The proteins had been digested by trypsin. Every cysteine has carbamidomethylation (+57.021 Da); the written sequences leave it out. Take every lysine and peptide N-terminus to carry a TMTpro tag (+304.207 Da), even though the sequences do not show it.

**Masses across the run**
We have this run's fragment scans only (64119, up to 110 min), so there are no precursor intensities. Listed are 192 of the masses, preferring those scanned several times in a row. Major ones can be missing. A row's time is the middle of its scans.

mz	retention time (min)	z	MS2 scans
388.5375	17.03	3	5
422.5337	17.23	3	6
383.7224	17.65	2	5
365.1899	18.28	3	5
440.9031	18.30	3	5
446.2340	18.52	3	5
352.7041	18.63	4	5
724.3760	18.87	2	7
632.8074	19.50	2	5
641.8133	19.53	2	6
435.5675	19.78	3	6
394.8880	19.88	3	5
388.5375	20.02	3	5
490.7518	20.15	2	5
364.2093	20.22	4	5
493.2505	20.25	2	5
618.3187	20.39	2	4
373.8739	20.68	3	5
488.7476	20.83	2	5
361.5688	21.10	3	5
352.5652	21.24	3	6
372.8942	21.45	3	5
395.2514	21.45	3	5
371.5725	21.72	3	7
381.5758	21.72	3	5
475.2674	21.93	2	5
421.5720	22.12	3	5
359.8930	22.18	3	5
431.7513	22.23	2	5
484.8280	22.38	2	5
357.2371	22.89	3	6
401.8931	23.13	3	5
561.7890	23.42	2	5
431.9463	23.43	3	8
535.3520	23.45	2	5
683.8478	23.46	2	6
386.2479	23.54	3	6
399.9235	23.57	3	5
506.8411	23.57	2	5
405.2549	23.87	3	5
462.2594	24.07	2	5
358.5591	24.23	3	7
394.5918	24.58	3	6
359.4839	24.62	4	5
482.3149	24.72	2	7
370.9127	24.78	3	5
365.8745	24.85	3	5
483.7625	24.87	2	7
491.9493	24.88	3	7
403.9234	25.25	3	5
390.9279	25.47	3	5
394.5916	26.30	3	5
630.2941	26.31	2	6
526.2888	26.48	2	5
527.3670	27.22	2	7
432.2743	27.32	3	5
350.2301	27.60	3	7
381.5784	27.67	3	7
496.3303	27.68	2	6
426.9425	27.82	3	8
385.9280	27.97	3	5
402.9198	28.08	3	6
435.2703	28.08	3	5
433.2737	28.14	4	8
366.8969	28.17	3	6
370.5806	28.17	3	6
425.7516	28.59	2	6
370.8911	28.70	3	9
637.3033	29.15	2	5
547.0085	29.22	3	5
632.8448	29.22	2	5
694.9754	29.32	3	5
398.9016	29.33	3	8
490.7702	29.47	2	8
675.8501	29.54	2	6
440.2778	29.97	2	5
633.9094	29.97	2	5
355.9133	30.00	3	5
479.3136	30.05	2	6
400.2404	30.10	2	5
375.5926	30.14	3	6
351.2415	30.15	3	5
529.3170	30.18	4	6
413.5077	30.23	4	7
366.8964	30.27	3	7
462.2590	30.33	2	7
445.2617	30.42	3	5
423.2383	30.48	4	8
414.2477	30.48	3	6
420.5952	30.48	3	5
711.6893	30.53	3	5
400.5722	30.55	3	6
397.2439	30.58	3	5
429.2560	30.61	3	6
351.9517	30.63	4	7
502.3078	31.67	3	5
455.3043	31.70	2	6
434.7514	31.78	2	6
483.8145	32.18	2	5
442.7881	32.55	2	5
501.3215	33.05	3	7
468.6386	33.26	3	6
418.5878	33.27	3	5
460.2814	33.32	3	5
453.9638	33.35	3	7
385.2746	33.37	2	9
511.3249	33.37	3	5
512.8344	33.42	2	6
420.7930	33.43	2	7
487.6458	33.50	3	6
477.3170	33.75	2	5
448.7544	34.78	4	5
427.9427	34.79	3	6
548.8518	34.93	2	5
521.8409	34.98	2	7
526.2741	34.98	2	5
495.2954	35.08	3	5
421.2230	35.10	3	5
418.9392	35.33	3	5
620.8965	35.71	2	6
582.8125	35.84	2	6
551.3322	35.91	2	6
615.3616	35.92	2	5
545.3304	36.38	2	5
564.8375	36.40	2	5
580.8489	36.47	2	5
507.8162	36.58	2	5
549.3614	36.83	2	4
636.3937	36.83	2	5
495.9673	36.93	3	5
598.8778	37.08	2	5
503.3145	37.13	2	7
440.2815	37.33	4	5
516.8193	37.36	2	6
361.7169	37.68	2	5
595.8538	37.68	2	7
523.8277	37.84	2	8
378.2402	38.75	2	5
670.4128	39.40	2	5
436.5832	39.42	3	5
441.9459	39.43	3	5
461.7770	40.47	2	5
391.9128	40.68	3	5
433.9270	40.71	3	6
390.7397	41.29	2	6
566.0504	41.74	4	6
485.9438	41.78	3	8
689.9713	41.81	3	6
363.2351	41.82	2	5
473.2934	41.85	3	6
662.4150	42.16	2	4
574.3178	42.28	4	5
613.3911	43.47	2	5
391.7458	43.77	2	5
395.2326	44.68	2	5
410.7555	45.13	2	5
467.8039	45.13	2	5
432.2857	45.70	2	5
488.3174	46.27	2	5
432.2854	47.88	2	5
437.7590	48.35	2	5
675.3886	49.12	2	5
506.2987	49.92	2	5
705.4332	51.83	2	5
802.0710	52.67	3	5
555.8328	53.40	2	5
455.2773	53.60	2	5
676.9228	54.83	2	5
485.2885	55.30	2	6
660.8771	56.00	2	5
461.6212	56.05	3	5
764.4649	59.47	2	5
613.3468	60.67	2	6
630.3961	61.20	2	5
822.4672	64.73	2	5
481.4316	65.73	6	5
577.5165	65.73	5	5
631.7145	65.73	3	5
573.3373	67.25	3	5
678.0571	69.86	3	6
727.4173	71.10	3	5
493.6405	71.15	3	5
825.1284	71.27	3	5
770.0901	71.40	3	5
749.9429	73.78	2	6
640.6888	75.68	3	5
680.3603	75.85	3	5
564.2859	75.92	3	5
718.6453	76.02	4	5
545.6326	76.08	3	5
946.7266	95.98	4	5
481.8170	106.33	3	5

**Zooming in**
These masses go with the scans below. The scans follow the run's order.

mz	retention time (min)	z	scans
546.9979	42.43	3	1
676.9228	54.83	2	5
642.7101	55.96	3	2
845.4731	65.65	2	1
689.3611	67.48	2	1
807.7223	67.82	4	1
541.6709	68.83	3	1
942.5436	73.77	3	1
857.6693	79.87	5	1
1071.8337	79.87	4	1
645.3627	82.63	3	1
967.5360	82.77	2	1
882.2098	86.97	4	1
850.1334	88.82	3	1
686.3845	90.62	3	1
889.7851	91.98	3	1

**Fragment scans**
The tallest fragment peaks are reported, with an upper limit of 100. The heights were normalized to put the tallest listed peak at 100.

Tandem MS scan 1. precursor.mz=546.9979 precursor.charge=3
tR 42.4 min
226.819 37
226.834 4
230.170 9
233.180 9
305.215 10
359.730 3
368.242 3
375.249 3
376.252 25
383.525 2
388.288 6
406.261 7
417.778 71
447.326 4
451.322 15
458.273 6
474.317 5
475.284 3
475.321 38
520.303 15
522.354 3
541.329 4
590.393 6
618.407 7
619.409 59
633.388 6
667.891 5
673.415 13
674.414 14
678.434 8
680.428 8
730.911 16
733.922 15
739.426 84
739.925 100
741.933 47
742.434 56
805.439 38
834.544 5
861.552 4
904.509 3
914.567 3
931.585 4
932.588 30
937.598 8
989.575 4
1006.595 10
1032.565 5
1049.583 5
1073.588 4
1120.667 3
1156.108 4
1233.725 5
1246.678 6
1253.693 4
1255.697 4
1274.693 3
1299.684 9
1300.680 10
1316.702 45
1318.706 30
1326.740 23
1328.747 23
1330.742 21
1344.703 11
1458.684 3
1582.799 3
Top candidate: TNLGDVQKR [99%]
Assignments:
305.22 → whole tag
359.73 → y3-NH3++
368.24 → y3++
406.26 → b1
417.78 → y4++
475.28 → y5++
520.30 → b2
541.33 → precursor-NH3+++
590.39 → y2-NH3
633.39 → b3
805.44 → b5
834.54 → y4
904.51 → b6
989.58 → y6-NH3
1006.60 → y6
1032.57 → b7
1233.73 → y8

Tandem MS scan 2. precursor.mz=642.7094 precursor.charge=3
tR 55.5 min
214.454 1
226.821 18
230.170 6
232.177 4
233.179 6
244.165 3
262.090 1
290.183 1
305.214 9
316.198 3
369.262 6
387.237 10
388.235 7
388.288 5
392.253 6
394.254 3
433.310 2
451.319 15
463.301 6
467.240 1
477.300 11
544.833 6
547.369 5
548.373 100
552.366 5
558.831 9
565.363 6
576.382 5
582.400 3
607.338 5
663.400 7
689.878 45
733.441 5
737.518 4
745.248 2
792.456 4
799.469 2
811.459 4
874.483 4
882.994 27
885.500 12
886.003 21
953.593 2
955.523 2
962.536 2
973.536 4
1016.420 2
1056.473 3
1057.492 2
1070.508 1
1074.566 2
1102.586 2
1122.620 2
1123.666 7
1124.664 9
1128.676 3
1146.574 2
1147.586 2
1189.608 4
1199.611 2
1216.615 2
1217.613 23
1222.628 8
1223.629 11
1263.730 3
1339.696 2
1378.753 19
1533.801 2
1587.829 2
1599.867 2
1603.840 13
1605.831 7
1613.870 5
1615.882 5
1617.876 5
Top candidate: KSEYFDPK [99%]
Assignments:
305.21 → whole tag
369.26 → b1++
433.31 → y1-H2O
451.32 → y1
477.30 → b3++
548.37 → y2
558.83 → b4++
663.40 → y3
689.88 → b6++
737.52 → b1
792.46 → y4-H2O
953.59 → b3
955.52 → y5-H2O
973.54 → y5
1102.59 → y6
1189.61 → y7
1263.73 → b5
1378.75 → b6

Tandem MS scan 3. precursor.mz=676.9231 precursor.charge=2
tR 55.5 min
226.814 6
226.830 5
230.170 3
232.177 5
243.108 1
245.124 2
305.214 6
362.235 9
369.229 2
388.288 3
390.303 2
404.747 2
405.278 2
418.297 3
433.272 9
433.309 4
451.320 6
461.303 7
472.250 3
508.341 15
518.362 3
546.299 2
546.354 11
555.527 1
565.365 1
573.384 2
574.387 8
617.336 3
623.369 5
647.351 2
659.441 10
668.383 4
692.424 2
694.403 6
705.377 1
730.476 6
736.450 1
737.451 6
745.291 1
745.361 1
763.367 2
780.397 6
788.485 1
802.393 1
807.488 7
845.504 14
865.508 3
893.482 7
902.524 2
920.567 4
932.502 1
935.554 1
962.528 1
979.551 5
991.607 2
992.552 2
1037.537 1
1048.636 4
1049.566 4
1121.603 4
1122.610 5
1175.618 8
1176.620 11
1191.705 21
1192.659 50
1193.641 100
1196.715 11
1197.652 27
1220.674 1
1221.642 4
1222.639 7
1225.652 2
Top candidate: GAILADGK [99%]
Assignments:
305.21 → whole tag
362.24 → b1
405.28 → a2
433.27 → b2
433.31 → y1-H2O
451.32 → y1
508.34 → y2
518.36 → a3
546.35 → b3
623.37 → y3
659.44 → b4
694.40 → y4
730.48 → b5
807.49 → y5
845.50 → b6
902.52 → b7
920.57 → y6
991.61 → y7
Apparently also in the isolation window: GVIYAGNLSR/2 at m/z 677.39, with b2 461.30, y5 546.30, b3 574.39, y6 617.34, b4 737.45, y7 780.40, b6 865.51, y8 893.48, b7 979.55, y9 992.55

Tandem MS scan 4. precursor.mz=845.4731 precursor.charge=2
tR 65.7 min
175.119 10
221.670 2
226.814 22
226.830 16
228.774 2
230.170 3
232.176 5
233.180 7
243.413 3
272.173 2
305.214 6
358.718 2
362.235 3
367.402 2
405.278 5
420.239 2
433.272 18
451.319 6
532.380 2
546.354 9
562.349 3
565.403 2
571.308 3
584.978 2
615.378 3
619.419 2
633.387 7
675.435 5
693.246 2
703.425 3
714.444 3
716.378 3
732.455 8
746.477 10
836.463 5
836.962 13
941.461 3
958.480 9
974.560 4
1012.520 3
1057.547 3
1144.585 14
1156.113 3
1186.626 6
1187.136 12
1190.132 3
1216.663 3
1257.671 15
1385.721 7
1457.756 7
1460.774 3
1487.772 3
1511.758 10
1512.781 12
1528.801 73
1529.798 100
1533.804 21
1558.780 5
Top candidate: QLSVNQQNWLR [99%]
Assignments:
175.12 → y1
305.21 → whole tag
405.28 → a1
433.27 → b1
546.35 → b2
571.31 → y4-NH3
615.38 → b3-H2O
633.39 → b3
714.44 → b4-H2O
716.38 → y5
732.46 → b4
836.46 → precursor-H2O++
836.96 → precursor-NH3++
941.46 → y7-NH3
958.48 → y7
974.56 → b6
1057.55 → y8
1144.59 → y9
1216.66 → b8
1257.67 → y10
1385.72 → b9-NH3

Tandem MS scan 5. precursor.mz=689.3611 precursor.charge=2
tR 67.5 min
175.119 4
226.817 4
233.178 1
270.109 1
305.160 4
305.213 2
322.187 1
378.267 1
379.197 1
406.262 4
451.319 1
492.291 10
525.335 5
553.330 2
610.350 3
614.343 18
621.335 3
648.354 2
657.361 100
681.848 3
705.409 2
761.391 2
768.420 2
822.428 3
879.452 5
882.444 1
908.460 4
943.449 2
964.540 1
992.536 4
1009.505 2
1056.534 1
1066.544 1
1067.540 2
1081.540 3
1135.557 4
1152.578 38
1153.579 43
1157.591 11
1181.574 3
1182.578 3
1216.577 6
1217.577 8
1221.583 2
Top candidate: TFGM[+15.9949]EGLFR [90%]
Assignments:
175.12 → y1
305.16 → y2-NH3
305.21 → whole tag
322.19 → y2
378.27 → a1
406.26 → b1
492.29 → y4
525.34 → a2
553.33 → b2
610.35 → b3
621.34 → y5
657.36 → precursor-CH4SO++
761.39 → y7-CH4SO
822.43 → b5-CH4SO
879.45 → b6-CH4SO
908.46 → y8-CH4SO
943.45 → b6
992.54 → b7-CH4SO
1056.53 → b7

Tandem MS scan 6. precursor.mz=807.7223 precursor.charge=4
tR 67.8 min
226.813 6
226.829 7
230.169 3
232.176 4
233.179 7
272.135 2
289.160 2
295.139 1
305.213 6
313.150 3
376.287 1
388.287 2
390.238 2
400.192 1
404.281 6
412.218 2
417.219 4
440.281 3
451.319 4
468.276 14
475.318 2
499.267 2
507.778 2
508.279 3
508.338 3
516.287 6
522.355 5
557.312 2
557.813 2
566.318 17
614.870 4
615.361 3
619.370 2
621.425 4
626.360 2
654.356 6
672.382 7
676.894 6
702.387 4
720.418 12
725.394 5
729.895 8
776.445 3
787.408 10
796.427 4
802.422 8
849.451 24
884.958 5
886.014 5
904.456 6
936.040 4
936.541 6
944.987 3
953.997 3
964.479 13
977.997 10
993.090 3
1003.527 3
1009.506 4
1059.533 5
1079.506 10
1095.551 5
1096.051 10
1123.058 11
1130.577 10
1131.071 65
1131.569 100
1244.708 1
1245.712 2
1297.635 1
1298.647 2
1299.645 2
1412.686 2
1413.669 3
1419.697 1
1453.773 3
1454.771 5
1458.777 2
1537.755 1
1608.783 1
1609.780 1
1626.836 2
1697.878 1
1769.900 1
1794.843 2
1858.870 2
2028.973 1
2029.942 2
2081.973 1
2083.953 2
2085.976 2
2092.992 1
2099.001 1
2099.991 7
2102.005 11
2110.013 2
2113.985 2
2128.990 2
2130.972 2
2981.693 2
Top candidate: VSQTPTNVLITGESGTGKEVVAK [90%]
Assignments:
305.21 → whole tag
376.29 → a1
404.28 → b1
451.32 → y1
522.36 → y2
619.37 → b3
621.43 → y3
720.42 → b4
936.04 → y13++
936.54 → y13++ 13C
1244.71 → b9
1245.71 → b9 13C
Apparently also in the isolation window: YWAAKDDDFSVVQNR/3 at m/z 808.09, with y2 289.16, y3 417.22, y4 516.29, b2 654.36, y6 702.39, b3 725.39, b4 796.43, y7 849.45, y8 964.48, y9 1079.51, b7 1458.78, y11 1626.84, y12 1697.88

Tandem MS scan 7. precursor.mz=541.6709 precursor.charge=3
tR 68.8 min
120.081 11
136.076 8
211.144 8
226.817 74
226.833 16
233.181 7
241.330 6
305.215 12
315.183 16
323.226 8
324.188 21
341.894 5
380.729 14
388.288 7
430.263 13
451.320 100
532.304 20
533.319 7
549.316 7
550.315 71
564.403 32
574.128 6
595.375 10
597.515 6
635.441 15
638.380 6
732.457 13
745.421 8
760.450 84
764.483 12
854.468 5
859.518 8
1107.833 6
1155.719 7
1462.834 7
Top candidate: SGTPLVEAIK [99%]
Assignments:
211.14 → internal PL
305.22 → whole tag
451.32 → y1
532.30 → b3-H2O
550.32 → b3
564.40 → y2
635.44 → y3
732.46 → a5
760.45 → b5
764.48 → y4
859.52 → b6

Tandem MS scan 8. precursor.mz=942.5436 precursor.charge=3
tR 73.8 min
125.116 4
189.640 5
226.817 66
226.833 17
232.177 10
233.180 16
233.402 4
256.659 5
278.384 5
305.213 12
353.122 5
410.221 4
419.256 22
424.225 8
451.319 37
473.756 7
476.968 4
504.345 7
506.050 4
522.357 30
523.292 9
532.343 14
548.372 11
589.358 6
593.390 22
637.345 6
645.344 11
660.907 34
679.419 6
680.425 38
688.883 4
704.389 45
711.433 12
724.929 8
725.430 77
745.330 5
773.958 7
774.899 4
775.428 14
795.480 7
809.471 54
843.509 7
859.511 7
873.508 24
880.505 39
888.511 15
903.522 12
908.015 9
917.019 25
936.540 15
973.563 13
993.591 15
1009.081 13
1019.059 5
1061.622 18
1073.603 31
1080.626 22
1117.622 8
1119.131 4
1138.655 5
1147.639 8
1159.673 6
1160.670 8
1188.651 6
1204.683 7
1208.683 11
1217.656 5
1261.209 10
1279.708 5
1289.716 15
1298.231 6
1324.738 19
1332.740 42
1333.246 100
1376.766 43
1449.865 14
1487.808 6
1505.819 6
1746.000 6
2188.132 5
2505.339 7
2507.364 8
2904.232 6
Top candidate: NIGDALKEPAQSLAESAAK [99%]
Assignments:
305.21 → whole tag
419.26 → b1
451.32 → y1
504.35 → a2
522.36 → y2
532.34 → b2
589.36 → b3
593.39 → y3
660.91 → b7++
680.43 → y4
688.88 → y11++
704.39 → b4
725.43 → b8++
773.96 → b9++
775.43 → b5
809.47 → y5
873.51 → b11++
880.51 → y6
888.51 → b6
908.02 → b12-H2O++
917.02 → b12++
936.54 → precursor-H2O+++
973.56 → b13++
993.59 → y7
1009.08 → b14++
1061.62 → y15++
1073.60 → b15++
1080.63 → y8
1119.13 → y16++
1138.66 → y17-H2O++
1147.64 → y17++
1208.68 → y9
1279.71 → y10
1376.77 → y11
1449.87 → b8
1487.81 → y12-H2O
1505.82 → y12
1746.00 → b11

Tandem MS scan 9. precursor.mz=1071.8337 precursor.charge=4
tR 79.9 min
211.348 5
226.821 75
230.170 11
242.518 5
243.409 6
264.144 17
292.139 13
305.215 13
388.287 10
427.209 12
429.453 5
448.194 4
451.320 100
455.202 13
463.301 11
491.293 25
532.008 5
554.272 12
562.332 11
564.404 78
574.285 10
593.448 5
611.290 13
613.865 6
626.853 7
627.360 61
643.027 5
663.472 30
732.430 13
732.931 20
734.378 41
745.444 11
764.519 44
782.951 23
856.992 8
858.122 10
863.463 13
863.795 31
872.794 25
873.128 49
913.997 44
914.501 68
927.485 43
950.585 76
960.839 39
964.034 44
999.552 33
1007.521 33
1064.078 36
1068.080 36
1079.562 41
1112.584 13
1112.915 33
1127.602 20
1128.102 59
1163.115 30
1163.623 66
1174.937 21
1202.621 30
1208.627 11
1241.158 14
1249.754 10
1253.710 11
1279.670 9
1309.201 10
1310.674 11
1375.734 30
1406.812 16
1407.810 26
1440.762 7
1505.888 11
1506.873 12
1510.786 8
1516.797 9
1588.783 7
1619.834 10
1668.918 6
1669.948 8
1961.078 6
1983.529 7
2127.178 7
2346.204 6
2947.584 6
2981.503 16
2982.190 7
Top candidate: WAGDSKPLTFDVAEQAPGHYVGTAQVGETVIK [99%]
Assignments:
292.14 → internal PGH
305.22 → whole tag
451.32 → y1
455.20 → internal PGHY
463.30 → a1
491.29 → b1
554.27 → internal PGHYV
562.33 → b2
564.40 → y2
574.29 → internal PLTFD
611.29 → internal PGHYVG
627.36 → b6++
663.47 → y3
732.43 → b8++
732.93 → b8++ 13C
734.38 → b4
764.52 → y4
782.95 → b9++
872.79 → b19+++
873.13 → b19+++ 13C
914.00 → b11++
914.50 → b11++ 13C
950.59 → y6
1127.60 → b15++
1163.12 → b16++
1163.62 → b16++ 13C
1253.71 → b6
1406.81 → y11
1407.81 → y11 13C
1505.89 → y12

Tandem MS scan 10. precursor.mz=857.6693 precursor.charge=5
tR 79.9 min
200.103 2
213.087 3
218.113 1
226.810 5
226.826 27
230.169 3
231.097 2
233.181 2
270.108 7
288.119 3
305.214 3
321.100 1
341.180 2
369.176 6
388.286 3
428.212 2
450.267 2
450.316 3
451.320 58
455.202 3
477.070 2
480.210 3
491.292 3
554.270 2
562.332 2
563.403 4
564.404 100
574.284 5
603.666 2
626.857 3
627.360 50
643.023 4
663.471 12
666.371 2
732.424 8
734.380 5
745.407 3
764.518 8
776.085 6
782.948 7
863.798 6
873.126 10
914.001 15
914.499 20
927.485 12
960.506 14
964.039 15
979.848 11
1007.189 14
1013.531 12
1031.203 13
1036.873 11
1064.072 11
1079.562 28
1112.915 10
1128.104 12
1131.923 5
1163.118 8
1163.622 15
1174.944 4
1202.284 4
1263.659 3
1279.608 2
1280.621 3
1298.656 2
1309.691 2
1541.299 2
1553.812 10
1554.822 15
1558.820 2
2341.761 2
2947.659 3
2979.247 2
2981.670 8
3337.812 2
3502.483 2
Same neutral mass as scan 9, in a different charge state and at about the same time. Shared peaks include scan 9's b8++, b9++, b11++, b16++, y1, y2, y3 and y4.
Top candidate: WAGDSKPLTFDVAEQAPGHYVGTAQVGETVIK [90%]
Assignments:
200.10 → internal QA
213.09 → internal ET-H2O
231.10 → internal ET
270.11 → internal GET-H2O
288.12 → internal GET
305.21 → whole tag
428.21 → internal VAEQ
451.32 → y1
455.20 → internal PGHY
491.29 → b1
554.27 → internal PGHYV
562.33 → b2
564.40 → y2
574.28 → internal PLTFD
627.36 → b6++
663.47 → y3
732.42 → b8++
734.38 → b4
745.41 → y30^5
764.52 → y4
782.95 → b9++
914.00 → b11++
914.50 → b11++ 13C
1163.12 → b16++
1163.62 → b16++ 13C

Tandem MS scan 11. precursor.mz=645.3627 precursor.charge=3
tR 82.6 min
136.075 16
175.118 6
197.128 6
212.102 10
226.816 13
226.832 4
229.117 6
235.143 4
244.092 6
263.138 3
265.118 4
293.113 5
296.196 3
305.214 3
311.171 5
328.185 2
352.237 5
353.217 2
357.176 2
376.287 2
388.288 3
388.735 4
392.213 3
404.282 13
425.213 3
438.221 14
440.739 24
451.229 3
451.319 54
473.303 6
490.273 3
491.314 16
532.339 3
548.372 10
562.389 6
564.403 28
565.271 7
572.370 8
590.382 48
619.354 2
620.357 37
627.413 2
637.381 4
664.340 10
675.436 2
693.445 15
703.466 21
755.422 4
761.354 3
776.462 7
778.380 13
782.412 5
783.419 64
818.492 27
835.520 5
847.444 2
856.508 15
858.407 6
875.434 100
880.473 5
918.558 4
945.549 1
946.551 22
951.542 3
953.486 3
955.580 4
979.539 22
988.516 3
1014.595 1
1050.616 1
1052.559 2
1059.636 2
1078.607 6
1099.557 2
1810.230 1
Top candidate: VSVLDQIPNVNFER [99%]
Assignments:
175.12 → y1
212.10 → internal PN
229.12 → internal LD
244.09 → internal DQ
305.21 → whole tag
311.17 → internal PNV
328.19 → internal VLD
357.18 → internal LDQ
376.29 → a1
404.28 → b1
425.21 → internal PNVN
438.22 → y7++
451.23 → y3
473.30 → b2-H2O
491.31 → b2
562.39 → a3
565.27 → y4
572.37 → b3-H2O
590.38 → b3
664.34 → y5
703.47 → b4
761.35 → y6-NH3
778.38 → y6
818.49 → b5
858.41 → y7-NH3
875.43 → y7
918.56 → a6
946.55 → b6
988.52 → y8
1059.64 → b7
1099.56 → y9-NH3

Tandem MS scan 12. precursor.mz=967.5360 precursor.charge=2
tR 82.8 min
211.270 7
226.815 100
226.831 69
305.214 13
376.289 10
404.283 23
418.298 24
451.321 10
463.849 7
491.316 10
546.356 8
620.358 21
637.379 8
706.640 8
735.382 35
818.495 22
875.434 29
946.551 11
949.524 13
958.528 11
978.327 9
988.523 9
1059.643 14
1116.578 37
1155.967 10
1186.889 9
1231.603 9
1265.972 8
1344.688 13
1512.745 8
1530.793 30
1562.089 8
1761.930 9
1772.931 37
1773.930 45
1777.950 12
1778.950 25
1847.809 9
Same neutral mass as scan 11, in a different charge state and at about the same time. Recurring here: scan 11's b1, b2, b5, b6, b7, y7 and y8.
Top candidate: VSVLDQIPNVNFER [99%]
Assignments:
305.21 → whole tag
376.29 → a1
404.28 → b1
491.32 → b2
818.50 → b5
875.43 → y7
946.55 → b6
958.53 → precursor-H2O++
988.52 → y8
1059.64 → b7
1116.58 → y9
1231.60 → y10
1344.69 → y11
1530.79 → y13

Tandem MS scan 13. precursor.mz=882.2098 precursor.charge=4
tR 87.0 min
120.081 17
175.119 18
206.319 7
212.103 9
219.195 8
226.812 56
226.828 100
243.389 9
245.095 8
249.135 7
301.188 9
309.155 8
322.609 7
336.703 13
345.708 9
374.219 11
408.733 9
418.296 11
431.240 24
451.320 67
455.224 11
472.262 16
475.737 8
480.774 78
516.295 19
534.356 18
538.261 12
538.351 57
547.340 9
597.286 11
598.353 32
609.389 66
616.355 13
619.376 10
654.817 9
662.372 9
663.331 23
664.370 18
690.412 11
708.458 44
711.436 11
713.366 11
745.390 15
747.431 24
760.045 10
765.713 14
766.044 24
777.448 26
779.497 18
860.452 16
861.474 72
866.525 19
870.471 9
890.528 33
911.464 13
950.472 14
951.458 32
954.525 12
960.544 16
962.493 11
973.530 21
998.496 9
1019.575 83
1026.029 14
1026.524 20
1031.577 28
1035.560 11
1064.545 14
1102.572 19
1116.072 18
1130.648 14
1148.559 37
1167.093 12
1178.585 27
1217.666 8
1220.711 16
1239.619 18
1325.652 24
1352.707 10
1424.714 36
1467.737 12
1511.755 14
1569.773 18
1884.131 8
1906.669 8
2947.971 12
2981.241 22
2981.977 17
Top candidate: INSAGNVAVTPM[+15.9949]GATGPTVDLHELTQDLLDR [99%]
Assignments:
175.12 → y1
418.30 → b1
619.38 → b3
690.41 → b4
747.43 → b5
765.71 → y21+++
766.04 → y21+++ 13C
860.45 → y7
861.47 → b6
911.46 → y16++
960.54 → b7
973.53 → y8
1026.03 → y19++
1026.52 → y19++ 13C
1031.58 → b8
1102.57 → y9
1130.65 → b9
1239.62 → y10
1352.71 → y11
1467.74 → y12

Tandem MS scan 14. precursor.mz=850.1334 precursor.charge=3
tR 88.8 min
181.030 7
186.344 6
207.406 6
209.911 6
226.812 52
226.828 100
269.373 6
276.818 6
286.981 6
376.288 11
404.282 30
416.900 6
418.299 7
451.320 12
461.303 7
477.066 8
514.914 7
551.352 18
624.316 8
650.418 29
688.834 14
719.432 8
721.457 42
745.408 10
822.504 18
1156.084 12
Top candidate: unidentified

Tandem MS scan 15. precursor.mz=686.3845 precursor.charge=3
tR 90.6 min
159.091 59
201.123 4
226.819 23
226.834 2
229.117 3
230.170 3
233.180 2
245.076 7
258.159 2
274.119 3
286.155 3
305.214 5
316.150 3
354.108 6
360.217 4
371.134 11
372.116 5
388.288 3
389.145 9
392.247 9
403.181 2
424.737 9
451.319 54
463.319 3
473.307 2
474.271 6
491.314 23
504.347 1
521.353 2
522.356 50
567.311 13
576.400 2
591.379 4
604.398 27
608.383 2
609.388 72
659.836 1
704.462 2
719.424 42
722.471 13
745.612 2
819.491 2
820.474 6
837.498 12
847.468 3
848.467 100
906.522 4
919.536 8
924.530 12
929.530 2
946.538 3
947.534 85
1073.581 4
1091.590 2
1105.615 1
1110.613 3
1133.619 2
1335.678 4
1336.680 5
Top candidate: SVIDEVWSDLSAK [99%]
Assignments:
159.09 → Imm-W
201.12 → internal LS
229.12 → internal ID
245.08 → internal DE
258.16 → internal VW-CO
274.12 → internal WS
286.16 → internal VW
305.21 → whole tag
316.15 → internal SDL
371.13 → internal WSD-H2O
389.15 → internal WSD
392.25 → b1
403.18 → internal SDLS
451.32 → y1
463.32 → a2
473.31 → b2-H2O
491.31 → b2
504.35 → y2-H2O
522.36 → y2
576.40 → a3
591.38 → y3-H2O
604.40 → b3
609.39 → y3
704.46 → y4-H2O
719.42 → b4
722.47 → y4
819.49 → y5-H2O
820.47 → y5-NH3
837.50 → y5
848.47 → b5
906.52 → y6-H2O
919.54 → a6
924.53 → y6
929.53 → b6-H2O
947.53 → b6
1105.62 → a7
1110.61 → y7
1133.62 → b7
1335.68 → b9
1336.68 → b9 13C

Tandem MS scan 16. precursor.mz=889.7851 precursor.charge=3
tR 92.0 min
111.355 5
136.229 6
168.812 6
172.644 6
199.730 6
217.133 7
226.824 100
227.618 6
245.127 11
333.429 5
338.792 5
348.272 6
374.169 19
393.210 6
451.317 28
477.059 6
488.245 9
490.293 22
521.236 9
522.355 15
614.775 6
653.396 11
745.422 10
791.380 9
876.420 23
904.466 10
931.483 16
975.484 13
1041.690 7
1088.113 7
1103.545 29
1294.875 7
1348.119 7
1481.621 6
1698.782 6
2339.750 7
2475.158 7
Top candidate: NAPCEVQPFEFIYDMAK [99%]
Assignments:
374.17 → internal PFE
451.32 → y1
490.29 → b2
521.24 → internal PFEF
522.36 → y2
653.40 → y3
876.42 → b5
931.48 → y5
975.48 → b6
1103.55 → b7

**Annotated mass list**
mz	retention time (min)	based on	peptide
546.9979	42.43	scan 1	TNLGDVQKR
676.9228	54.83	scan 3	GAILADGK
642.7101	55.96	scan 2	KSEYFDPK
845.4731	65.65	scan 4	QLSVNQQNWLR
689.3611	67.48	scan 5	TFGM[+15.9949]EGLFR
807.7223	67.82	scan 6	VSQTPTNVLITGESGTGKEVVAK
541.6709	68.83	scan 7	SGTPLVEAIK
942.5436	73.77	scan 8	NIGDALKEPAQSLAESAAK
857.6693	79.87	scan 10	WAGDSKPLTFDVAEQAPGHYVGTAQVGETVIK
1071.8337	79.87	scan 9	WAGDSKPLTFDVAEQAPGHYVGTAQVGETVIK
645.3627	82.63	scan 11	VSVLDQIPNVNFER
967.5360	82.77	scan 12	VSVLDQIPNVNFER
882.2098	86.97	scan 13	INSAGNVAVTPM[+15.9949]GATGPTVDLHELTQDLLDR
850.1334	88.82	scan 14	not assigned
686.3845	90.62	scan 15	SVIDEVWSDLSAK
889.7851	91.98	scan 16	NAPCEVQPFEFIYDMAK